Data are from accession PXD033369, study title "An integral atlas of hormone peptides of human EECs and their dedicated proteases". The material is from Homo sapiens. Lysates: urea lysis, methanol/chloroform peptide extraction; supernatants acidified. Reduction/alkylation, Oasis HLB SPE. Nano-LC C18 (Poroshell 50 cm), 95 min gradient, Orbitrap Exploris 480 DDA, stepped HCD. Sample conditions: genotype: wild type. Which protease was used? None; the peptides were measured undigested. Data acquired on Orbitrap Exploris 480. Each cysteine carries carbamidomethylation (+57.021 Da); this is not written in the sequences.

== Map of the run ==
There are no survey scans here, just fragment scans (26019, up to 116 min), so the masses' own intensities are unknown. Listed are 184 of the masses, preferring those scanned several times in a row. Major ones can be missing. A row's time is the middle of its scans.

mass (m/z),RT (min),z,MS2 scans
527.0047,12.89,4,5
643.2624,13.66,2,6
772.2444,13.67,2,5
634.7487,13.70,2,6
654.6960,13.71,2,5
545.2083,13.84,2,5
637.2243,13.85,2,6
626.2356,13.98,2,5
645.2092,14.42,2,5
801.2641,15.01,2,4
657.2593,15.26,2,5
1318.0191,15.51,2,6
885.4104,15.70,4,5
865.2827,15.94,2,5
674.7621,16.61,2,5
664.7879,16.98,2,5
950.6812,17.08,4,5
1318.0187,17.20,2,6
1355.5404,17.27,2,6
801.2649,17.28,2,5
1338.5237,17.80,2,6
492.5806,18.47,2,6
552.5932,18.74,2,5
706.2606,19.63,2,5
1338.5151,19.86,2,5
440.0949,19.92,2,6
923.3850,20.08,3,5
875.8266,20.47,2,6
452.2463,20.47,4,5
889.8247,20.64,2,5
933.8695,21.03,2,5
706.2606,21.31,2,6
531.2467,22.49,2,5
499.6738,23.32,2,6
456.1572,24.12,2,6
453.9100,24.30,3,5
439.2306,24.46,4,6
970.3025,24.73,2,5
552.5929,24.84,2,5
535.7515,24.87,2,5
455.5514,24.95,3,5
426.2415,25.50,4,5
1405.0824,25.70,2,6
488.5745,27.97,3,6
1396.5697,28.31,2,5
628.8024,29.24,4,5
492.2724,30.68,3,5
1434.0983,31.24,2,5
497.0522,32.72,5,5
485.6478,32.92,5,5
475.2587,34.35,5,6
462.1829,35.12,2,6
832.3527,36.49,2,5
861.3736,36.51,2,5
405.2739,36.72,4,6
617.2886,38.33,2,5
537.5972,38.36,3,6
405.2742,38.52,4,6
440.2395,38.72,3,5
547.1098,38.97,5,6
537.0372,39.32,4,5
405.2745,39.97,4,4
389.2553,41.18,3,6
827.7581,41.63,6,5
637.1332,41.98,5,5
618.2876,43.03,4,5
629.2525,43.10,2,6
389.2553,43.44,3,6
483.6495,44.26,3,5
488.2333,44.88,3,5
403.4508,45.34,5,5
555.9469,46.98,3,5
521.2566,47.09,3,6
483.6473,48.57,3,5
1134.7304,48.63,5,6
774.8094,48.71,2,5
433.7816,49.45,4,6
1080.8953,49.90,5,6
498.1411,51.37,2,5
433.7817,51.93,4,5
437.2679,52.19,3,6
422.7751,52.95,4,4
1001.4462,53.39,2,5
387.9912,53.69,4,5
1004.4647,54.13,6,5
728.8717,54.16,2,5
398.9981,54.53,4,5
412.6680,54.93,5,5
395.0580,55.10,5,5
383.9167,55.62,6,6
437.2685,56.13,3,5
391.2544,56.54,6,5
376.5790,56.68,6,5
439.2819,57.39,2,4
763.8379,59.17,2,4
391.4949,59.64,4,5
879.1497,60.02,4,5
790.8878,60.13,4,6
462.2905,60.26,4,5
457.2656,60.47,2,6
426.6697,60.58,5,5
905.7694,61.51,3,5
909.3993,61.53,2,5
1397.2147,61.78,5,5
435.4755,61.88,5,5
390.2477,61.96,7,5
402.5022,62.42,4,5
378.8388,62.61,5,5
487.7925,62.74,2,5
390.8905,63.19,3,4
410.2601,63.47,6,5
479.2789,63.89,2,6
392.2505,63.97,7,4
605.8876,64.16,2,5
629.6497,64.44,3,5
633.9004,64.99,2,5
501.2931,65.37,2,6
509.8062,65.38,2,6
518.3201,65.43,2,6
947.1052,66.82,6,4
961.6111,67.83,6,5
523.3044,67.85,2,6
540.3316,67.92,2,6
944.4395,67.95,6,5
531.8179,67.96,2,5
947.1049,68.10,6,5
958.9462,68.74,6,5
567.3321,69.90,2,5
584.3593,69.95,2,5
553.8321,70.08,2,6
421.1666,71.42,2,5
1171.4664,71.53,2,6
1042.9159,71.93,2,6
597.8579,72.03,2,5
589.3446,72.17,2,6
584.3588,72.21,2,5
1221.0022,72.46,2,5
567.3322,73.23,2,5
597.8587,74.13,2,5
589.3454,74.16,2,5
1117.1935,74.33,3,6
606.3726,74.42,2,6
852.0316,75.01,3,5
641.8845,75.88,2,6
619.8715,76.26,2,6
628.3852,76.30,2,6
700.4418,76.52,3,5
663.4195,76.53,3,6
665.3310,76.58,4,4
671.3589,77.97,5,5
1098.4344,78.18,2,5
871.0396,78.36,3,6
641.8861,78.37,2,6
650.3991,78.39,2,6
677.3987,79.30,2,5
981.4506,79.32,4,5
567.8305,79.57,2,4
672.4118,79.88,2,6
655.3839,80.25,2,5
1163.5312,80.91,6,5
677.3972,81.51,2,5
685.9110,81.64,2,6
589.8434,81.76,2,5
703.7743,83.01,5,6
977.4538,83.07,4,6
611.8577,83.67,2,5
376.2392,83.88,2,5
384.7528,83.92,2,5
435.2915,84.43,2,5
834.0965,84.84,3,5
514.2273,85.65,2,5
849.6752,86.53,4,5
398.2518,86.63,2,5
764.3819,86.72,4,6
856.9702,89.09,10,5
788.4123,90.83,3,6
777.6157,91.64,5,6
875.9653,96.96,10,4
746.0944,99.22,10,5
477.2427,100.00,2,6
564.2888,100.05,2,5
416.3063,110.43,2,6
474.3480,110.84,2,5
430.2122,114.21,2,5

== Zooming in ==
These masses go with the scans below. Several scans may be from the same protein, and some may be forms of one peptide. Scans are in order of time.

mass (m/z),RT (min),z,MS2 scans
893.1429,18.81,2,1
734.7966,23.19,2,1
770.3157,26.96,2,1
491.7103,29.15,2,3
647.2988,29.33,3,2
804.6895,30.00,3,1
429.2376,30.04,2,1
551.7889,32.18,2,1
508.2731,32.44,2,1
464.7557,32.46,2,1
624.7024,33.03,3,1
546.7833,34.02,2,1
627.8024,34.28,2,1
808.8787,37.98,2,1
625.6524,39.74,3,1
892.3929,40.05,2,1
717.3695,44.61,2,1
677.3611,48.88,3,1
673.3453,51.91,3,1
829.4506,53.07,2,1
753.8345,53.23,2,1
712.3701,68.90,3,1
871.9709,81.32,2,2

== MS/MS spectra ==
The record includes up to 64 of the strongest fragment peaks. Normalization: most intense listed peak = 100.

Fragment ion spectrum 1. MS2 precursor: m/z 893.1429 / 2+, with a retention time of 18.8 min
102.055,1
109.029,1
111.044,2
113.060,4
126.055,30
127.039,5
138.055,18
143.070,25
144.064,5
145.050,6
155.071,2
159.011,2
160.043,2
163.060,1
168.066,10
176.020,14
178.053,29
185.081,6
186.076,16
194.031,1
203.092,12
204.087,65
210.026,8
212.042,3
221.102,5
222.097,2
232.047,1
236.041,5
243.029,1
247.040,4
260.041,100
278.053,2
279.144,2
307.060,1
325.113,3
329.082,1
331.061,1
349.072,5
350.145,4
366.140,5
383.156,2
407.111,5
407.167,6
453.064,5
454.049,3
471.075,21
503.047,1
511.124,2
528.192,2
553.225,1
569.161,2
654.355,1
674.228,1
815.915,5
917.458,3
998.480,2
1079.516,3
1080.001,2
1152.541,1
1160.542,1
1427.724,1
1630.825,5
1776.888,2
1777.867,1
ID: none found

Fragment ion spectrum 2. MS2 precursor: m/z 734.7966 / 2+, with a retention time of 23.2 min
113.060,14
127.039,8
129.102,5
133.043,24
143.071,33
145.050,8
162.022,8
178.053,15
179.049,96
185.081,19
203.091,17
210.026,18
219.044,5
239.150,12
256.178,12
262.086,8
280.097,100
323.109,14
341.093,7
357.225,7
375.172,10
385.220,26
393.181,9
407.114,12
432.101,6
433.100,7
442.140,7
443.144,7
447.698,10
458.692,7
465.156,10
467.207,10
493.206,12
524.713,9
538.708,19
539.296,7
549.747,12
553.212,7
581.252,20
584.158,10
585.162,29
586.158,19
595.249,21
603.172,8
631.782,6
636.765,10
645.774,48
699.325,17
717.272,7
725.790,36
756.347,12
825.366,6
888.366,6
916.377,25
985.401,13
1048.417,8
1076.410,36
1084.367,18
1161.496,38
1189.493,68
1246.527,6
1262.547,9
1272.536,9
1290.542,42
ID: VREPGCGCCLTC
Certainty: 99%
From: Insulin-like growth factor-binding protein 3 (IGFBP3, P17936)
Matched peaks: 280.10 (y2) | 179.05 (y1) | 1189.49 (b10) | 645.77 (b11++) | 1290.54 (b11) | 1161.50 (a10) | 725.79 (prec-H2O++) | 1076.41 (b9) | 385.22 (b3) | 916.38 (b8) | 133.04 (Imm-C(cam)) | 595.25 (b10++) | 538.71 (b9++) | 1084.37 (y9) | 699.33 (b6) | 256.18 (b2) | 239.15 (b2-NH3) | 756.35 (b7) | 636.77 (b11-H2O++) | 375.17 (y3-H2O) | 1272.54 (b11-H2O) | 393.18 (y3) | 1262.55 (a11) | 1048.42 (a9) | 262.09 (y2-H2O) | 458.69 (b8++) | 539.30 (b5) | 553.21 (y4) | 357.23 (a3)

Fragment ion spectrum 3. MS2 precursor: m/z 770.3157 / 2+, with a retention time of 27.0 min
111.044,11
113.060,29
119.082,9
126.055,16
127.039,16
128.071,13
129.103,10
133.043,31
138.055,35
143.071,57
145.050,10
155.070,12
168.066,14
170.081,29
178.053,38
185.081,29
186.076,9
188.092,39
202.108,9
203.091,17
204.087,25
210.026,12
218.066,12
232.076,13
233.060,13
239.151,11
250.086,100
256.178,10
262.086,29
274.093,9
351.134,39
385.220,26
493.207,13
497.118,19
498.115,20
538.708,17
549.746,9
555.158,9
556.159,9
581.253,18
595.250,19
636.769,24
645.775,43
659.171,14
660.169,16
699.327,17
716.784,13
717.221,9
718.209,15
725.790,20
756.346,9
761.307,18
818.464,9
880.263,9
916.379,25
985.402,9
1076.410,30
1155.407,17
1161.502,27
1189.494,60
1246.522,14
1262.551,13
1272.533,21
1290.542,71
Against scan 2, the neutral mass is about 71.04 Da heavier. The peaks in common include scan 2's b7, b8, b9, b9++, b10, b10++, b11 and b11++. Moved by the same mass: scan 2's y1 to 250.09 (y2 here), y2 to 351.13 (y3 here), y9 to 1155.41 (y10 here).
ID: VREPGCGCCLTCA
Certainty: 99%
From: Insulin-like growth factor-binding protein 3 (IGFBP3, P17936)
Matched peaks: 250.09 (y2) | 1290.54 (b11) | 1189.49 (b10) | 645.78 (b11++) | 351.13 (y3) | 133.04 (Imm-C(cam)) | 1076.41 (b9) | 262.09 (int. TC) | 1161.50 (a10) | 385.22 (b3) | 916.38 (b8) | 636.77 (b11-H2O++) | 1272.53 (b11-H2O) | 725.79 (b12++) | 595.25 (b10++) | 761.31 (prec-H2O++) | 1155.41 (y10) | 538.71 (b9++) | 699.33 (b6) | 1262.55 (a11) | 232.08 (y2-H2O) | 716.78 (b12-H2O++) | 239.15 (b2-NH3) | 256.18 (b2) | 756.35 (b7)

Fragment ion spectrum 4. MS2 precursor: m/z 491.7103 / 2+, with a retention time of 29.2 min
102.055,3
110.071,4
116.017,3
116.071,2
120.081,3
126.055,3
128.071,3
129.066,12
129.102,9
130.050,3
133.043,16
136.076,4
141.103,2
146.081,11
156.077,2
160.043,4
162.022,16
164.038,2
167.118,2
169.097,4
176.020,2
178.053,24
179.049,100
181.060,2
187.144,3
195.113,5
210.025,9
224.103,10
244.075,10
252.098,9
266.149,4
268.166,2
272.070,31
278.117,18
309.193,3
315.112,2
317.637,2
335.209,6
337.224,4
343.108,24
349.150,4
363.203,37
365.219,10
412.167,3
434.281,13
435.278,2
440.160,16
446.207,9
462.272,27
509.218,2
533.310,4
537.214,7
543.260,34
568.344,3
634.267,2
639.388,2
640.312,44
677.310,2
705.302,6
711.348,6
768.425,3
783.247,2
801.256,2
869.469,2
ID: (pyro)-QCAPPPAVC
Certainty: 99%
From: Insulin-like growth factor-binding protein 3 (IGFBP3, P17936)
Matched peaks: 179.05 (y1) | 640.31 (y6) | 363.20 (int. APPP) | 543.26 (y5) | 272.07 (b2) | 462.27 (int. PPPAV) | 343.11 (b3) | 278.12 (y2) | 133.04 (Imm-C(cam)) | 440.16 (b4) | 244.08 (a2) | 365.22 (int. PPAV) | 446.21 (y4) | 537.21 (b5) | 711.35 (y7) | 705.30 (b7) | 195.11 (int. PP) | 266.15 (int. APP) | 169.10 (int. AP) | 412.17 (a4) | 509.22 (a5) | 141.10 (int. AP-CO) | 268.17 (int. PAV) | 167.12 (int. PP-CO) | 315.11 (a3) | 634.27 (b6) | 677.31 (a7)

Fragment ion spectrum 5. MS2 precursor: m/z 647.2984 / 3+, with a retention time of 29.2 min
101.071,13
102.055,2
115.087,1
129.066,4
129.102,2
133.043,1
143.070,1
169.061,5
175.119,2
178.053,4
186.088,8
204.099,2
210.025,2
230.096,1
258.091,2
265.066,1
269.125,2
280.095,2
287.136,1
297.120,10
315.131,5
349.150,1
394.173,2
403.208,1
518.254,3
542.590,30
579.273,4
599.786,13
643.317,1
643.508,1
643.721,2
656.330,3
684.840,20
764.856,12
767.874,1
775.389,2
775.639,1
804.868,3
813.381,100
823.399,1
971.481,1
ID: EGQPCGIYTERCGSGLR
Certainty: 99%
From: Insulin-like growth factor-binding protein 3 (IGFBP3, P17936)
Matched peaks: 813.38 (y14++) | 542.59 (y14+++) | 684.84 (y12++) | 599.79 (y10++) | 101.07 (Imm-Q) | 764.86 (y13++) | 297.12 (b3-H2O) | 186.09 (int. GQ) | 169.06 (b2-H2O) | 315.13 (b3) | 518.25 (y9++) | 656.33 (y11++) | 804.87 (y14-NH3++) | 258.09 (int. PC) | 175.12 (y1) | 394.17 (b4-H2O) | 102.06 (a1) | 230.10 (int. PC-CO) | 287.14 (a3) | 133.04 (Imm-C(cam)) | 403.21 (y7++)

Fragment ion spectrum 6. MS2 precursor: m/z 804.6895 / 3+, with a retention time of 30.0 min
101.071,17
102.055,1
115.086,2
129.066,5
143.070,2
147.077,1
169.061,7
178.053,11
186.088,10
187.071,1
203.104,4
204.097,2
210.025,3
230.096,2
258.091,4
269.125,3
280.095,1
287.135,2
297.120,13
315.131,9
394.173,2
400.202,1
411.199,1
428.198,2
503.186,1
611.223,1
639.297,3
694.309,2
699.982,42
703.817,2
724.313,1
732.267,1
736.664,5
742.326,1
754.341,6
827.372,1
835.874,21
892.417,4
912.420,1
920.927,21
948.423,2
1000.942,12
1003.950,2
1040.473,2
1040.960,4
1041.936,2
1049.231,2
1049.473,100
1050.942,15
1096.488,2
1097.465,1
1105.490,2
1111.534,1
Against scan 5, this peptide measures about 472.17 Da heavier. The peaks in common include that scan's b3. Moved by the same mass, divided by the ion's charge: that scan's y7++ to 639.30 (y11++ here), y9++ to 754.34 (y13++ here), y10++ to 835.87 (y14++ here), y11++ to 892.42 (y15++ here), y12++ to 920.93 (y16++ here).
ID: EGQPCGIYTERCGSGLRCQPS
Certainty: 99%
From: Insulin-like growth factor-binding protein 3 (IGFBP3, P17936)
Matched peaks: 1049.47 (y18++) | 699.98 (y18+++) | 920.93 (y16++) | 835.87 (y14++) | 101.07 (Imm-Q) | 297.12 (b3-H2O) | 1000.94 (y17++) | 186.09 (int. GQ) | 315.13 (b3) | 169.06 (b2-H2O) | 754.34 (y13++) | 1040.96 (y18-NH3++) | 892.42 (y15++) | 203.10 (y2) | 258.09 (int. PC) | 639.30 (y11++) | 1105.49 (b19++) | 287.14 (a3) | 230.10 (int. PC-CO) | 1040.47 (y18-H2O++) | 394.17 (b4-H2O) | 1096.49 (b19-H2O++) | 703.82 (y12++) | 428.20 (int. PCGI) | 827.37 (y14-NH3++) | 742.33 (b7) | 400.20 (y7-H2O++) | 102.06 (a1) | 611.22 (b6-H2O) | 912.42 (y16-NH3++) | 187.07 (b2) | 724.31 (b7-H2O)

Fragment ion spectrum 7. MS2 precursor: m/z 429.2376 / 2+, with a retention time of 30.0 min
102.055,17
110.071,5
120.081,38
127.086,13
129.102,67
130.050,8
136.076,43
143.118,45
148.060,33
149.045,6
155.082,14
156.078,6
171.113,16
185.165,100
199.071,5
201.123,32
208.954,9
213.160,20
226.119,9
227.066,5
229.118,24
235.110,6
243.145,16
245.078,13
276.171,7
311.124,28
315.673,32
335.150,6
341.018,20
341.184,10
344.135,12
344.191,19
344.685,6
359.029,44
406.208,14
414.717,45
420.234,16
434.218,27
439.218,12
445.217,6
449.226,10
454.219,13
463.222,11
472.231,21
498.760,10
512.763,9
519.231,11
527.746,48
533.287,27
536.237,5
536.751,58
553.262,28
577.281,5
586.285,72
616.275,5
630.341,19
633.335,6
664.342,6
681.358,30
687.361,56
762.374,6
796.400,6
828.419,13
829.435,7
ID: GLGPVVRC
Certainty: 95%
From: Insulin-like growth factor-binding protein 3 (IGFBP3, P17936)
Matched peaks: 687.36 (y6) | 143.12 (a2) | 315.67 (y5++) | 533.29 (y4) | 434.22 (y3) | 630.34 (y5) | 171.11 (b2) | 420.23 (prec-H2O++) | 335.15 (y2)

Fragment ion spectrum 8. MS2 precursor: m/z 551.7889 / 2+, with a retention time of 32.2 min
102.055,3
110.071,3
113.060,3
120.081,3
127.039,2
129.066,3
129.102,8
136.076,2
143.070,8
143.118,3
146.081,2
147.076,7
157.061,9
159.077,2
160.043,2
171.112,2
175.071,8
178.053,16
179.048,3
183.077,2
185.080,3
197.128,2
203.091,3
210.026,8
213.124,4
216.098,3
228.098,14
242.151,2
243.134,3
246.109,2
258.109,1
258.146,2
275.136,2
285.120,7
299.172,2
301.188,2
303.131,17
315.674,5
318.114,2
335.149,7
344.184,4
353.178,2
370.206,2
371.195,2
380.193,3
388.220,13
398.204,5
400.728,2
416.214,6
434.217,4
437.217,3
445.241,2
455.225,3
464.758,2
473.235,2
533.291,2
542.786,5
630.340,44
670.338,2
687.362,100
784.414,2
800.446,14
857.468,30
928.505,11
Relative to scan 7, the neutral mass is about 245.10 Da heavier. Shared peaks include scan 7's y2, y3, y4, y5, y5++ and y6. Shifted by that mass: that scan's b2 to 416.21 (b5 here).
ID: SSAGLGPVVRC
Certainty: 99%
From: Insulin-like growth factor-binding protein 3 (IGFBP3, P17936)
Matched peaks: 687.36 (y6) | 630.34 (y5) | 857.47 (y8) | 303.13 (b4) | 800.45 (y7) | 228.10 (b3-H2O) | 388.22 (a5) | 928.51 (y9) | 157.06 (b2-H2O) | 175.07 (b2) | 285.12 (b4-H2O) | 335.15 (y2) | 147.08 (a2) | 416.21 (b5) | 315.67 (y5++) | 542.79 (prec-H2O++) | 398.20 (b5-H2O) | 434.22 (y3) | 344.18 (y6++) | 179.05 (y1) | 455.23 (b6-H2O) | 143.12 (int. GL-CO) | 129.07 (int. AG) | 216.10 (int. SAG) | 464.76 (y9++) | 171.11 (int. GL) | 473.24 (b6) | 246.11 (b3) | 533.29 (y4) | 400.73 (y7++) | 242.15 (int. AGL) | 159.08 (int. SA) | 445.24 (a6) | 299.17 (int. AGLG) | 275.14 (a4) | 670.34 (y6-NH3) | 197.13 (int. PV)

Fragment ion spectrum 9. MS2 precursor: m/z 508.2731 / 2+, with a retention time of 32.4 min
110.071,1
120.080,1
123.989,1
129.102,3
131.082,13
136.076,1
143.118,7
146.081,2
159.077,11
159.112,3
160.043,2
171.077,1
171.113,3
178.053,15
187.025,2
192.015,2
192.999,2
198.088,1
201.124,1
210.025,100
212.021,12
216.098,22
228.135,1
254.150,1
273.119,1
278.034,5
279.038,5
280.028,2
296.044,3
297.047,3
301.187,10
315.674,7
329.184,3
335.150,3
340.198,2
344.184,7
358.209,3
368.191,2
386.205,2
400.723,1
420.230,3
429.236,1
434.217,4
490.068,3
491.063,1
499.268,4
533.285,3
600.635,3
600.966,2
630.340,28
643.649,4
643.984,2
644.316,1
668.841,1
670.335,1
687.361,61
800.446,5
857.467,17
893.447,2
Compared with scan 8, this peptide measures about 87.03 Da lighter. The peaks in common include scan 8's y4, y5, y5++, y6, y6++, y7, y7++ and y8. Shifted by that mass: scan 8's b3 to 159.08 (b2 here), b4 to 216.10 (b3 here), b5 to 329.18 (b4 here), b6 to 386.21 (b5 here).
ID: SAGLGPVVRC
Certainty: 99%
From: Insulin-like growth factor-binding protein 3 (IGFBP3, P17936)
Matched peaks: 687.36 (y6) | 630.34 (y5) | 216.10 (b3) | 857.47 (y8) | 131.08 (a2) | 159.08 (b2) | 301.19 (a4) | 143.12 (int. GL-CO) | 315.67 (y5++) | 344.18 (y6++) | 800.45 (y7) | 434.22 (y3) | 499.27 (prec-H2O++) | 171.11 (int. GL) | 329.18 (b4) | 335.15 (y2) | 533.29 (y4) | 358.21 (a5) | 368.19 (b5-H2O) | 386.21 (b5) | 400.72 (y7++) | 228.14 (int. GLG) | 254.15 (int. GPV) | 429.24 (y8++) | 670.34 (y6-NH3) | 198.09 (b3-H2O)

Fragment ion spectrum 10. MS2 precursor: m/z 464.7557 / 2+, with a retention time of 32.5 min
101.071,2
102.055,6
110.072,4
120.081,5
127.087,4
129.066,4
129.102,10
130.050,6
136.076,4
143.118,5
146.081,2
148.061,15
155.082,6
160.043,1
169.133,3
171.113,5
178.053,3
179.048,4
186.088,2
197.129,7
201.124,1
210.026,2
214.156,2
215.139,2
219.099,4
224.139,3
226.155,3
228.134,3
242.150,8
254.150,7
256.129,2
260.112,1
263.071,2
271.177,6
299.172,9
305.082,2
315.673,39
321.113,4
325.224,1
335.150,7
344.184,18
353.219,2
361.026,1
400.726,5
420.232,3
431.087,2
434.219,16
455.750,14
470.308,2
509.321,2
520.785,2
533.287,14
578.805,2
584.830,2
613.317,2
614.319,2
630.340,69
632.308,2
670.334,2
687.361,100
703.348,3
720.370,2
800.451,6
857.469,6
Relative to scan 7, the neutral mass is about 71.04 Da heavier. Shared peaks include scan 7's y2, y3, y4, y5, y5++ and y6. Moved by the same mass: scan 7's b2 to 242.15 (b3 here).
ID: AGLGPVVRC
Certainty: 99%
From: Insulin-like growth factor-binding protein 3 (IGFBP3, P17936)
Matched peaks: 687.36 (y6) | 630.34 (y5) | 315.67 (y5++) | 344.18 (y6++) | 434.22 (y3) | 455.75 (prec-H2O++) | 533.29 (y4) | 299.17 (b4) | 242.15 (b3) | 254.15 (int. GPV) | 197.13 (int. PV) | 335.15 (y2) | 271.18 (a4) | 155.08 (int. GP) | 800.45 (y7) | 857.47 (y8) | 400.73 (y7++) | 171.11 (int. GL) | 143.12 (int. GL-CO) | 127.09 (int. GP-CO) | 179.05 (y1) | 129.07 (b2) | 169.13 (int. PV-CO) | 228.13 (int. GLG) | 224.14 (b3-H2O) | 101.07 (a2) | 670.33 (y6-NH3) | 214.16 (a3) | 613.32 (y5-NH3) | 353.22 (int. GPVV)

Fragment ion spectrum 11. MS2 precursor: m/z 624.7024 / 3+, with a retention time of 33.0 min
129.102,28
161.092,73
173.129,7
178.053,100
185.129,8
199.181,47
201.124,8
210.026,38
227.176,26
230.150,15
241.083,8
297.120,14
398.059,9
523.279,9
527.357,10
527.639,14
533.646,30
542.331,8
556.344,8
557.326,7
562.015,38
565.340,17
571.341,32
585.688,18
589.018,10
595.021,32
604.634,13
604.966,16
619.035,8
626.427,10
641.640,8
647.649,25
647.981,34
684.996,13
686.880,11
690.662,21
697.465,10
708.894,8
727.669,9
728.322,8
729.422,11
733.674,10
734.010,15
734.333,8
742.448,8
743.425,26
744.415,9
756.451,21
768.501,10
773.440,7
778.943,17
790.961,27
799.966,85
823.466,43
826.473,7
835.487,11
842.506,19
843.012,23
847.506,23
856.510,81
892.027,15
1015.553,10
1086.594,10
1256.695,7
ID: LITKAVAASKERSGVSLAA
Certainty: 99%
From: Histone H1.2 (H1-2, P16403) (or a close relative)
Matched peaks: 799.97 (b16++) | 856.51 (b17++) | 161.09 (y2) | 199.18 (a2) | 823.47 (y17++) | 790.96 (b16-H2O++) | 227.18 (b2) | 847.51 (b17-H2O++) | 756.45 (b15++) | 892.03 (b18++) | 626.43 (b6) | 768.50 (b8) | 527.36 (b5) | 1086.59 (y11-H2O) | 697.47 (b7) | 708.89 (y15++)

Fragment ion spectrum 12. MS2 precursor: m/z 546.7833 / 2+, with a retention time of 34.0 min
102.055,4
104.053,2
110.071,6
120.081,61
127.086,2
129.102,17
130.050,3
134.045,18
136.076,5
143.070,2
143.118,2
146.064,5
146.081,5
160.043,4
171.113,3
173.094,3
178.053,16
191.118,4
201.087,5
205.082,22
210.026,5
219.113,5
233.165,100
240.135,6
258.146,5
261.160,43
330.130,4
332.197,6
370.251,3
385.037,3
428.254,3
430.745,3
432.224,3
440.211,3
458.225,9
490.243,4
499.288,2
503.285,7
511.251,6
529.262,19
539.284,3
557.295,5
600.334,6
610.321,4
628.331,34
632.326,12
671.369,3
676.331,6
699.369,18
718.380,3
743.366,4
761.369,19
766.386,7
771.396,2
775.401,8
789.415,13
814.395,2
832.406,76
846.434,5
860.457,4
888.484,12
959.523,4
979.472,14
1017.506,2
ID: LFAEEKAVAD
Certainty: 99%
From: Polymeric immunoglobulin receptor (PIGR, P01833)
Matched peaks: 233.17 (a2) | 832.41 (y8) | 120.08 (Imm-F) | 261.16 (b2) | 205.08 (y2) | 761.37 (y7) | 134.05 (y1) | 979.47 (y9) | 789.42 (b7) | 888.48 (b8) | 632.33 (y6) | 458.23 (int. AEEK) | 503.29 (y5) | 240.14 (int. EK-H2O) | 332.20 (b3) | 201.09 (int. AE) | 258.15 (int. EK) | 219.11 (int. FA) | 191.12 (int. FA-CO) | 743.37 (y7-H2O) | 330.13 (int. AEE) | 959.52 (b9) | 102.06 (Imm-E) | 490.24 (y9++) | 171.11 (int. AV) | 428.25 (int. EKAV) | 718.38 (b6) | 173.09 (int. AE-CO) | 814.40 (y8-H2O) | 143.12 (int. AV-CO)

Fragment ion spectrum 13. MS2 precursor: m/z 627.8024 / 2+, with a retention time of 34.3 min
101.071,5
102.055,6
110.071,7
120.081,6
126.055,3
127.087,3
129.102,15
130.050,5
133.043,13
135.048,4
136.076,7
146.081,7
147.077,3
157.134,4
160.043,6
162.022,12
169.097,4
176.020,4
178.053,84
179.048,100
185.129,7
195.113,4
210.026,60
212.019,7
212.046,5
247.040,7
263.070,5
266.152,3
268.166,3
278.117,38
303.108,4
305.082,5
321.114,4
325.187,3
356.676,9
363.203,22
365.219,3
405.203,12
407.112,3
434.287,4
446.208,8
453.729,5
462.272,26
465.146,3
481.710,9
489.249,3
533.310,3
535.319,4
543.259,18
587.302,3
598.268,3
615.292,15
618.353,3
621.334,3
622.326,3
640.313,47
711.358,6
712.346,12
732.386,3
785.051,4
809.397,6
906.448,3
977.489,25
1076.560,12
Compared with scan 4, the neutral mass is about 272.18 Da heavier. The peaks in common include scan 4's y1, y2, y4, y5, y6 and y7. Moved by the same mass: that scan's b3 to 615.29 (b6 here), b4 to 712.35 (b7 here), b5 to 809.40 (b8 here), b6 to 906.45 (b9 here), b7 to 977.49 (b10 here).
ID: ALAQCAPPPAVC
Certainty: 99%
From: Insulin-like growth factor-binding protein 3 (IGFBP3, P17936)
Matched peaks: 179.05 (y1) | 640.31 (y6) | 278.12 (y2) | 462.27 (int. PPPAV) | 977.49 (b10) | 363.20 (int. APPP) | 543.26 (y5) | 615.29 (b6) | 133.04 (Imm-C(cam)) | 712.35 (b7) | 1076.56 (b11) | 446.21 (y4) | 185.13 (b2) | 809.40 (b8) | 711.36 (y7) | 101.07 (Imm-Q) | 157.13 (a2) | 169.10 (int. AP) | 195.11 (int. PP) | 266.15 (int. APP) | 268.17 (int. PAV) | 587.30 (a6) | 598.27 (b6-NH3) | 365.22 (int. PPAV) | 906.45 (b9)

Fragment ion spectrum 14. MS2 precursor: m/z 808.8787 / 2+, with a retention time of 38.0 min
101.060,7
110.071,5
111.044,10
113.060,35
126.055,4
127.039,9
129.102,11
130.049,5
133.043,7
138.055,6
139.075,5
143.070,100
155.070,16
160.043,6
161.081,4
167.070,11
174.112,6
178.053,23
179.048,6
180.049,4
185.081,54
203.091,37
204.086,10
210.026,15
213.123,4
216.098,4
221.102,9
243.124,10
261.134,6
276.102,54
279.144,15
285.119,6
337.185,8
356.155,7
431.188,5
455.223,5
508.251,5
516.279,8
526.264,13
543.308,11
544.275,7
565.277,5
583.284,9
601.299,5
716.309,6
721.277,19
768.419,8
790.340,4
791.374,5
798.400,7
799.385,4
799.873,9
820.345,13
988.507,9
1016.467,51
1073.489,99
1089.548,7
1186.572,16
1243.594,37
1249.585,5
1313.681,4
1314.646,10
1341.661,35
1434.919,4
ID: GASSAGLGPVVRCEPC
Certainty: 99%
From: Insulin-like growth factor-binding protein 3 (IGFBP3, P17936)
Matched peaks: 1073.49 (y9) | 276.10 (y2) | 1016.47 (y8) | 1243.59 (y11) | 1341.66 (b14) | 721.28 (y5) | 1186.57 (y10) | 820.35 (y6) | 526.26 (b7-H2O) | 799.87 (prec-H2O++) | 583.28 (b8-H2O) | 516.28 (a7) | 544.28 (b7) | 133.04 (Imm-C(cam)) | 356.16 (b5-H2O) | 179.05 (y1) | 285.12 (b4-H2O) | 601.30 (b8) | 431.19 (b6) | 216.10 (b3)

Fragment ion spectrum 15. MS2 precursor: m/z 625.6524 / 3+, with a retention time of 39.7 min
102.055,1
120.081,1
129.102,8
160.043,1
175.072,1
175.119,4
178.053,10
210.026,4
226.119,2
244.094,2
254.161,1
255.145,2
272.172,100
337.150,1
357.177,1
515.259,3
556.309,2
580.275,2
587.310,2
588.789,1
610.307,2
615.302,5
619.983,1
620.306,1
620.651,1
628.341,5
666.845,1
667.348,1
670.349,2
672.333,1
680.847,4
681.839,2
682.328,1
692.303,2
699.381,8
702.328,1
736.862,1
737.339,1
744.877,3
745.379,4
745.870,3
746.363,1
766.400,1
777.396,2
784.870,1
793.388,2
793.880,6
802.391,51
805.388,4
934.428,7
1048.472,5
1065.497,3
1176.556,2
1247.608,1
ID: DSGFREIENKAIQDPR
Certainty: 99%
From: Polymeric immunoglobulin receptor (PIGR, P01833)
Matched peaks: 272.17 (y2) | 802.39 (b14++) | 699.38 (y6) | 934.43 (b8) | 793.88 (b14-NH3++) | 1048.47 (b9) | 615.30 (b11-H2O++) | 628.34 (y5) | 805.39 (b7) | 175.12 (y1) | 745.38 (b13++ 13C) | 680.85 (b12++) | 744.88 (b13++) | 515.26 (y4) | 580.28 (b10-NH3++) | 1176.56 (b10) | 793.39 (b14-H2O++) | 255.15 (y2-NH3) | 692.30 (b6) | 587.31 (y15+++) | 244.09 (int. EN) | 777.40 (a7) | 588.79 (b10++) | 175.07 (a2) | 357.18 (int. IEN) | 120.08 (Imm-F) | 1247.61 (b11) | 254.16 (y2-H2O) | 619.98 (prec-NH3+++) | 672.33 (b12-NH3++) | 102.06 (Imm-E)

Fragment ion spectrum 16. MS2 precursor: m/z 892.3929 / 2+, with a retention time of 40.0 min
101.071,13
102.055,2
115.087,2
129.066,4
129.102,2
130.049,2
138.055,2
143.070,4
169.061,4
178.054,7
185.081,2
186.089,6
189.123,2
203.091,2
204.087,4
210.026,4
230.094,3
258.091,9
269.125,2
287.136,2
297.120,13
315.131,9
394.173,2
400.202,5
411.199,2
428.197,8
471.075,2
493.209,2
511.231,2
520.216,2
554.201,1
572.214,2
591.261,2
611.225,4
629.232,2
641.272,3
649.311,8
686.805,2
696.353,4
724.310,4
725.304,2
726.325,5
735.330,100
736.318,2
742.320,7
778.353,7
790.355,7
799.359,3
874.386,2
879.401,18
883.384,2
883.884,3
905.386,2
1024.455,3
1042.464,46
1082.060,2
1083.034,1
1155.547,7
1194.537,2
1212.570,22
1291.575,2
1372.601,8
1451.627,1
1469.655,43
Against scan 5, this peptide measures about 156.10 Da lighter. Shared peaks include that scan's b3. Moved by the same mass, divided by the ion's charge: that scan's y13++ to 686.81 (y12++ here), y14++ to 735.33 (y13++ here).
ID: EGQPCGIYTERCGSGL
Certainty: 99%
From: Insulin-like growth factor-binding protein 3 (IGFBP3, P17936)
Matched peaks: 735.33 (y13++) | 1042.46 (y9) | 1469.66 (y13) | 1212.57 (y11) | 879.40 (y8) | 101.07 (Imm-Q) | 297.12 (b3-H2O) | 315.13 (b3) | 258.09 (int. PC) | 1372.60 (y12) | 428.20 (int. PCGI) | 649.31 (y6) | 742.32 (b7) | 778.35 (y7) | 1155.55 (y10) | 790.36 (y14-H2O++) | 186.09 (int. GQ) | 726.33 (y13-H2O++) | 169.06 (b2-H2O) | 724.31 (b7-H2O) | 611.23 (b6-H2O) | 230.09 (int. PC-CO) | 883.88 (prec-NH3++) | 1024.46 (y9-H2O) | 799.36 (y14++) | 905.39 (b8) | 591.26 (int. PCGIY) | 572.21 (b5) | 883.38 (prec-H2O++) | 493.21 (y5) | 287.14 (a3) | 1291.58 (b11) | 394.17 (b4-H2O) | 629.23 (b6) | 102.06 (a1) | 189.12 (y2) | 686.81 (y12++) | 554.20 (b5-H2O)

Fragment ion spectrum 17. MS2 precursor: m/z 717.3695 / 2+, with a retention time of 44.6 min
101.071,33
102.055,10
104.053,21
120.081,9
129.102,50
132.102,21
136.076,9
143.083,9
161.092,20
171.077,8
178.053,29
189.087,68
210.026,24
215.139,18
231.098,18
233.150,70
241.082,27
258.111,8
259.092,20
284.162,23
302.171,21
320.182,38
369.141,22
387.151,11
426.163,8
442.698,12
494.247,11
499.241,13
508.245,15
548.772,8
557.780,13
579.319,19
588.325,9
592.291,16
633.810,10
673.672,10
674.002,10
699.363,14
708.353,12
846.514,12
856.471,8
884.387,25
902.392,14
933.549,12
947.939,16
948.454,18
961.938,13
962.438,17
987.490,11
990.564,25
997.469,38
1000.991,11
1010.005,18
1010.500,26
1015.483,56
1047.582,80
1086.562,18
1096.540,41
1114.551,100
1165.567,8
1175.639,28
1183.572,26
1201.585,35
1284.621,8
ID: EEQGGSSRALVSTL
Certainty: 99%
From: Polymeric immunoglobulin receptor (PIGR, P01833)
Matched peaks: 1114.55 (b11) | 1047.58 (y11) | 233.15 (y2) | 189.09 (int. ST) | 1015.48 (b10) | 1096.54 (b11-H2O) | 320.18 (y3) | 997.47 (b10-H2O) | 1201.59 (b12) | 101.07 (Imm-Q) | 1175.64 (y12) | 241.08 (b2-H2O) | 1183.57 (b12-H2O) | 990.56 (y10) | 884.39 (b9-H2O) | 369.14 (b3-H2O) | 302.17 (y3-H2O) | 132.10 (y1) | 259.09 (b2) | 161.09 (int. ST-CO) | 579.32 (y12-H2O++) | 231.10 (a2) | 215.14 (y2-H2O) | 1086.56 (a11) | 592.29 (b12-H2O++) | 508.25 (b10++) | 902.39 (b9) | 557.78 (b11++) | 499.24 (b10-H2O++) | 846.51 (y8) | 442.70 (b9-H2O++) | 387.15 (b3) | 987.49 (a10) | 102.06 (a1) | 588.33 (y12++) | 426.16 (b4-H2O) | 171.08 (int. ST-H2O) | 548.77 (b11-H2O++) | 258.11 (int. EQ) | 1284.62 (b13-H2O)

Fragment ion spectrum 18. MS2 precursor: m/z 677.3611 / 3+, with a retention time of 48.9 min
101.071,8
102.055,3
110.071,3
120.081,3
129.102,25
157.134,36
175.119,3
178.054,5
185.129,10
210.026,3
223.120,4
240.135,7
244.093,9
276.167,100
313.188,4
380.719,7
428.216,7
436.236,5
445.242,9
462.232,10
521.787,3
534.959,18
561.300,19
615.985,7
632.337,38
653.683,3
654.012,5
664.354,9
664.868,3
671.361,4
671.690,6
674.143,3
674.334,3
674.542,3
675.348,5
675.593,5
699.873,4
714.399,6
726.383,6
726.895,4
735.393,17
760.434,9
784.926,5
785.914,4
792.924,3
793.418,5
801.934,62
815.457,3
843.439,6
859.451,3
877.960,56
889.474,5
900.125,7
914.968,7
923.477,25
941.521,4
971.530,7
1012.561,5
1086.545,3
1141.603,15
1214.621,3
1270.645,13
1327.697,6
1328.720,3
ID: AIQDPRLFAEEKAVADTR
Certainty: 99%
From: Polymeric immunoglobulin receptor (PIGR, P01833)
Matched peaks: 276.17 (y2) | 801.93 (y14++) | 877.96 (b16++) | 632.34 (y6) | 157.13 (a2) | 923.48 (y16++) | 561.30 (y5) | 735.39 (b13++) | 1141.60 (b10) | 1270.65 (b11) | 462.23 (y4) | 185.13 (b2) | 244.09 (int. QD) | 445.24 (y8++) | 760.43 (y7) | 101.07 (Imm-Q) | 428.22 (b4) | 914.97 (y16-NH3++) | 380.72 (y7++) | 615.99 (y16+++) | 671.69 (prec-NH3+++) | 726.38 (b13-H2O++) | 714.40 (int. PRLFAE) | 784.93 (b14++) | 889.47 (y8) | 1012.56 (b9) | 436.24 (y8-H2O++) | 793.42 (y14-NH3++) | 654.01 (y17+++ 13C) | 313.19 (b3) | 699.87 (b12++) | 671.36 (prec-H2O+++) | 941.52 (b8) | 175.12 (y1) | 859.45 (y15++) | 653.68 (y17+++) | 120.08 (Imm-F) | 102.06 (Imm-E) | 792.92 (y14-H2O++)

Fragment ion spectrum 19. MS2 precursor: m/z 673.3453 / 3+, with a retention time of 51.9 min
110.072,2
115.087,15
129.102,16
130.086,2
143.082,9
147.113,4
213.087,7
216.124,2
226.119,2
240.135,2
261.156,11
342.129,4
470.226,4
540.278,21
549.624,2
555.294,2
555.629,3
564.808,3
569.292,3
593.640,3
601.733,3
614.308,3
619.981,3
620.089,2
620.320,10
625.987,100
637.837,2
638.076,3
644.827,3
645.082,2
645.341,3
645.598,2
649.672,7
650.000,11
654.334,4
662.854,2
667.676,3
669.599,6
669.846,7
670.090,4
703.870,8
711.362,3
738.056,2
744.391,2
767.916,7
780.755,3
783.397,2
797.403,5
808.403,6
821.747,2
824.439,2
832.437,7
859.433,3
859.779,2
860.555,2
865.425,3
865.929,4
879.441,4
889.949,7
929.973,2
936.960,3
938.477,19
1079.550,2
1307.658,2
ID: AAPDEKVLDSGFREIENK
Certainty: 99%
From: Polymeric immunoglobulin receptor (PIGR, P01833)
Matched peaks: 625.99 (y16+++) | 540.28 (y9++) | 938.48 (y16++) | 129.10 (y1-H2O) | 115.09 (a2) | 261.16 (y2) | 143.08 (b2) | 703.87 (y12++) | 889.95 (y15++) | 767.92 (y13++) | 832.44 (y14++) | 879.44 (b16++) | 147.11 (y1) | 342.13 (int. PDE) | 654.33 (y11++) | 470.23 (int. PDEK) | 569.29 (int. PDEKV) | 711.36 (b7) | 593.64 (y15+++) | 667.68 (prec-NH3+++) | 130.09 (y1-NH3) | 1307.66 (y11) | 1079.55 (y9) | 240.14 (b3)

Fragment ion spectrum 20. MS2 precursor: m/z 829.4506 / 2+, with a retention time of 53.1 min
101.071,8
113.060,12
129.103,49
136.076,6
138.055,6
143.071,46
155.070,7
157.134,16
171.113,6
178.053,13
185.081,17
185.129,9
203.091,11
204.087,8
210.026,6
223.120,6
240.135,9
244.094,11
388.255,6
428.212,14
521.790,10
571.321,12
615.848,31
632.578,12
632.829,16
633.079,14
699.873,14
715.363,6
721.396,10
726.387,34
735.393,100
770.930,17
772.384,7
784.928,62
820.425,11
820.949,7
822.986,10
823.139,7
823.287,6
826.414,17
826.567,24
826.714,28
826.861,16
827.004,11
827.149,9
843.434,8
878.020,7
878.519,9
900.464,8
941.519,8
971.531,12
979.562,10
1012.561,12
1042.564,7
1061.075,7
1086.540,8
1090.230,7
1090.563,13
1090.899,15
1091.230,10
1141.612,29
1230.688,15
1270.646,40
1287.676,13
Compared with scan 18, this peptide measures about 372.17 Da lighter. The peaks in common include scan 18's b4, b8, b9, b10, b11, b12++, b13++ and b14++. Moved by the same mass, divided by the ion's charge: scan 18's y7 to 388.26 (y4 here), y14++ to 615.85 (y11++ here).
ID: AIQDPRLFAEEKAVA
Certainty: 99%
From: Polymeric immunoglobulin receptor (PIGR, P01833)
Matched peaks: 735.39 (b13++) | 784.93 (b14++) | 1270.65 (b11) | 726.39 (b13-H2O++) | 615.85 (y11++) | 1141.61 (b10) | 157.13 (a2) | 1230.69 (y11) | 428.21 (b4) | 699.87 (b12++) | 1012.56 (b9) | 244.09 (int. QD) | 185.13 (b2) | 101.07 (Imm-Q) | 941.52 (b8) | 171.11 (y2-H2O) | 388.26 (y4)

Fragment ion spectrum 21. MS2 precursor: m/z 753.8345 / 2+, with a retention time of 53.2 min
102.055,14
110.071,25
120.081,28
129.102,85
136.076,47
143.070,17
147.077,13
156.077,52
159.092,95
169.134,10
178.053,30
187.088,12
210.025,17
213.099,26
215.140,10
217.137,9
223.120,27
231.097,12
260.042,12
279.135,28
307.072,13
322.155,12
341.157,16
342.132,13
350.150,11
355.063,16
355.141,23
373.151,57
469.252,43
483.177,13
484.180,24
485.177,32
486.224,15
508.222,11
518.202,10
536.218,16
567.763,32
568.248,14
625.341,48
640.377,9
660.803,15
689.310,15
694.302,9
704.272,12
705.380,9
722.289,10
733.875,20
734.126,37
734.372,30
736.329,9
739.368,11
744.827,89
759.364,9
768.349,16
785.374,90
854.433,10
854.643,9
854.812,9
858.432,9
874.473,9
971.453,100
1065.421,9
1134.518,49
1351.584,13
ID: EGWYWCGVKQGH
Certainty: 99%
From: Polymeric immunoglobulin receptor (PIGR, P01833)
Matched peaks: 971.45 (y8) | 159.09 (Imm-W) | 785.37 (y7) | 744.83 (prec-H2O++) | 373.15 (b3) | 156.08 (y1) | 1134.52 (y9) | 625.34 (y6) | 136.08 (Imm-Y) | 469.25 (y4) | 567.76 (y9++) | 213.10 (y2) | 110.07 (Imm-H) | 355.14 (b3-H2O) | 341.16 (y3) | 536.22 (b4) | 768.35 (y7-NH3) | 689.31 (y11++) | 486.22 (y8++) | 660.80 (y10++) | 102.06 (a1) | 1351.58 (b11) | 322.16 (int. WY-CO) | 508.22 (a4) | 350.15 (int. WY) | 722.29 (b5) | 518.20 (b4-H2O) | 694.30 (a5)

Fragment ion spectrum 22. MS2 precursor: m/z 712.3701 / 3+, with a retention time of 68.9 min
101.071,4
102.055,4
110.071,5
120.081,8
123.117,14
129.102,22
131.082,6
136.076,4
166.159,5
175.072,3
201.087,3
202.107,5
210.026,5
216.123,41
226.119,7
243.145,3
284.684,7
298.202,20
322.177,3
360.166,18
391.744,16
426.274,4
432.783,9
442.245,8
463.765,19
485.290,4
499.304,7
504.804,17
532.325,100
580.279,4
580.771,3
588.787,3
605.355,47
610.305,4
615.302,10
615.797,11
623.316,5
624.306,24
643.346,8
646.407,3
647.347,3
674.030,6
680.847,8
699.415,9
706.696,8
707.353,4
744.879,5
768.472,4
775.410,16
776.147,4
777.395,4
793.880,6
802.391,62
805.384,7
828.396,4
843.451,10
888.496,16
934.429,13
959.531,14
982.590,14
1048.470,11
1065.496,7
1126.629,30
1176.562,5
Relative to scan 15, this peptide measures about 260.15 Da heavier. The peaks in common include that scan's b7, b8, b9, b10, b10++, b12++, b13++ and b14++. Shifted by that mass, divided by the ion's charge: scan 15's y2 to 532.33 (y4 here), y4 to 775.41 (y6 here), y5 to 888.50 (y7 here), y6 to 959.53 (y8 here), y15+++ to 674.03 (y17+++ here).
ID: DSGFREIENKAIQDPRLF
Certainty: 90%
From: Polymeric immunoglobulin receptor (PIGR, P01833)
Matched peaks: 532.33 (y4) | 802.39 (b14++) | 624.31 (b11++) | 888.50 (y7) | 775.41 (y6) | 959.53 (y8) | 934.43 (b8) | 1048.47 (b9) | 615.80 (b11-NH3++) | 615.30 (b11-H2O++) | 680.85 (b12++) | 120.08 (Imm-F) | 706.70 (prec-NH3+++) | 805.38 (b7) | 674.03 (y17+++) | 793.88 (b14-NH3++) | 1176.56 (b10) | 744.88 (b13++) | 101.07 (Imm-Q) | 102.06 (Imm-E) | 580.28 (b10-NH3++) | 777.40 (a7) | 588.79 (b10++) | 647.35 (y5) | 243.15 (int. NK) | 175.07 (a2)

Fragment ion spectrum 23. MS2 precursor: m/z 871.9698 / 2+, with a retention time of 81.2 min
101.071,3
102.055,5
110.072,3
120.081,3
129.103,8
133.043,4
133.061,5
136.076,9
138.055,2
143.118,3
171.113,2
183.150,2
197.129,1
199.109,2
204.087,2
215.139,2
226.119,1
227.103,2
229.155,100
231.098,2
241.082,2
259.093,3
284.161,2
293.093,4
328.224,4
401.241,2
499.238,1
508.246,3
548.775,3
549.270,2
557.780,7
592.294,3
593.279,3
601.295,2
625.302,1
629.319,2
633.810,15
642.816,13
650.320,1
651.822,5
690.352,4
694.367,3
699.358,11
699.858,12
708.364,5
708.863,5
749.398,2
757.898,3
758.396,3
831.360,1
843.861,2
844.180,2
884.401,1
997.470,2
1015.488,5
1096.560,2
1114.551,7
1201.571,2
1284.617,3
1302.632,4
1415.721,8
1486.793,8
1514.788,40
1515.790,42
Against scan 17, this peptide measures about 309.20 Da heavier. Shared peaks include scan 17's b2, b10, b10++, b11, b11++ and b12.
ID: EEQGGSSRALVSTLVPL
Certainty: 99%
From: Polymeric immunoglobulin receptor (PIGR, P01833)
Matched peaks: 229.16 (y2) | 1515.79 (b15 13C) | 1514.79 (b15) | 642.82 (b13-H2O++) | 699.86 (b14-H2O++ 13C) | 699.36 (b14-H2O++) | 1486.79 (a15) | 1415.72 (b14) | 1114.55 (b11) | 557.78 (b11++) | 102.06 (a1) | 708.86 (b14++ 13C) | 1015.49 (b10) | 651.82 (b13++) | 708.36 (b14++) | 328.22 (y3) | 1302.63 (b13) | 548.78 (b11-H2O++) | 1284.62 (b13-H2O) | 101.07 (Imm-Q) | 259.09 (b2) | 758.40 (b15++ 13C) | 508.25 (b10++) | 757.90 (b15++) | 592.29 (b12-H2O++) | 241.08 (b2-H2O) | 997.47 (b10-H2O) | 549.27 (b11-NH3++) | 401.24 (int. LVST) | 231.10 (a2) | 1201.57 (b12) | 215.14 (int. TL) | 601.30 (b12++) | 197.13 (int. VP) | 831.36 (b8) | 499.24 (b10-H2O++)

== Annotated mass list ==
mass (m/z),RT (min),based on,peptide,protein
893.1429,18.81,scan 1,not assigned,-
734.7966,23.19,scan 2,VREPGCGCCLTC,IGFBP3
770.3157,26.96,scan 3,VREPGCGCCLTCA,IGFBP3
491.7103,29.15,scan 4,(pyro)-QCAPPPAVC,IGFBP3
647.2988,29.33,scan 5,EGQPCGIYTERCGSGLR,IGFBP3
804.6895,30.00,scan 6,EGQPCGIYTERCGSGLRCQPS,IGFBP3
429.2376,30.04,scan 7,GLGPVVRC,IGFBP3
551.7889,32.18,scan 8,SSAGLGPVVRC,IGFBP3
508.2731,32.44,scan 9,SAGLGPVVRC,IGFBP3
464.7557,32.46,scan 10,AGLGPVVRC,IGFBP3
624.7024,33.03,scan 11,LITKAVAASKERSGVSLAA,H1-2 (or a close relative)
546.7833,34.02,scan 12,LFAEEKAVAD,PIGR
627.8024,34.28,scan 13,ALAQCAPPPAVC,IGFBP3
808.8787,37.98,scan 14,GASSAGLGPVVRCEPC,IGFBP3
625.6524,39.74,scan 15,DSGFREIENKAIQDPR,PIGR
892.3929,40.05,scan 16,EGQPCGIYTERCGSGL,IGFBP3
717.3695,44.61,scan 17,EEQGGSSRALVSTL,PIGR
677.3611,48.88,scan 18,AIQDPRLFAEEKAVADTR,PIGR
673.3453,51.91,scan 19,AAPDEKVLDSGFREIENK,PIGR
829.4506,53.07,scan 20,AIQDPRLFAEEKAVA,PIGR
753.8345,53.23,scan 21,EGWYWCGVKQGH,PIGR
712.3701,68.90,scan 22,DSGFREIENKAIQDPRLF,PIGR
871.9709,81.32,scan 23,EEQGGSSRALVSTLVPL,PIGR

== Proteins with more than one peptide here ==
- Scans 2, 3, 4, 5, 6, 7, 8, 9, 10, 13, 14 and 16: 12 peptides of Insulin-like growth factor-binding protein 3 (IGFBP3, P17936). These scans cover residues 28-43, 47-58, 62-74 and 77-97 of its 291 residues.
- Scans 12, 15, 17, 18, 19, 20, 21, 22 and 23: 9 peptides of Polymeric immunoglobulin receptor (PIGR, P01833). These scans cover residues 539-550, 580-615 and 631-647 of its 764 residues.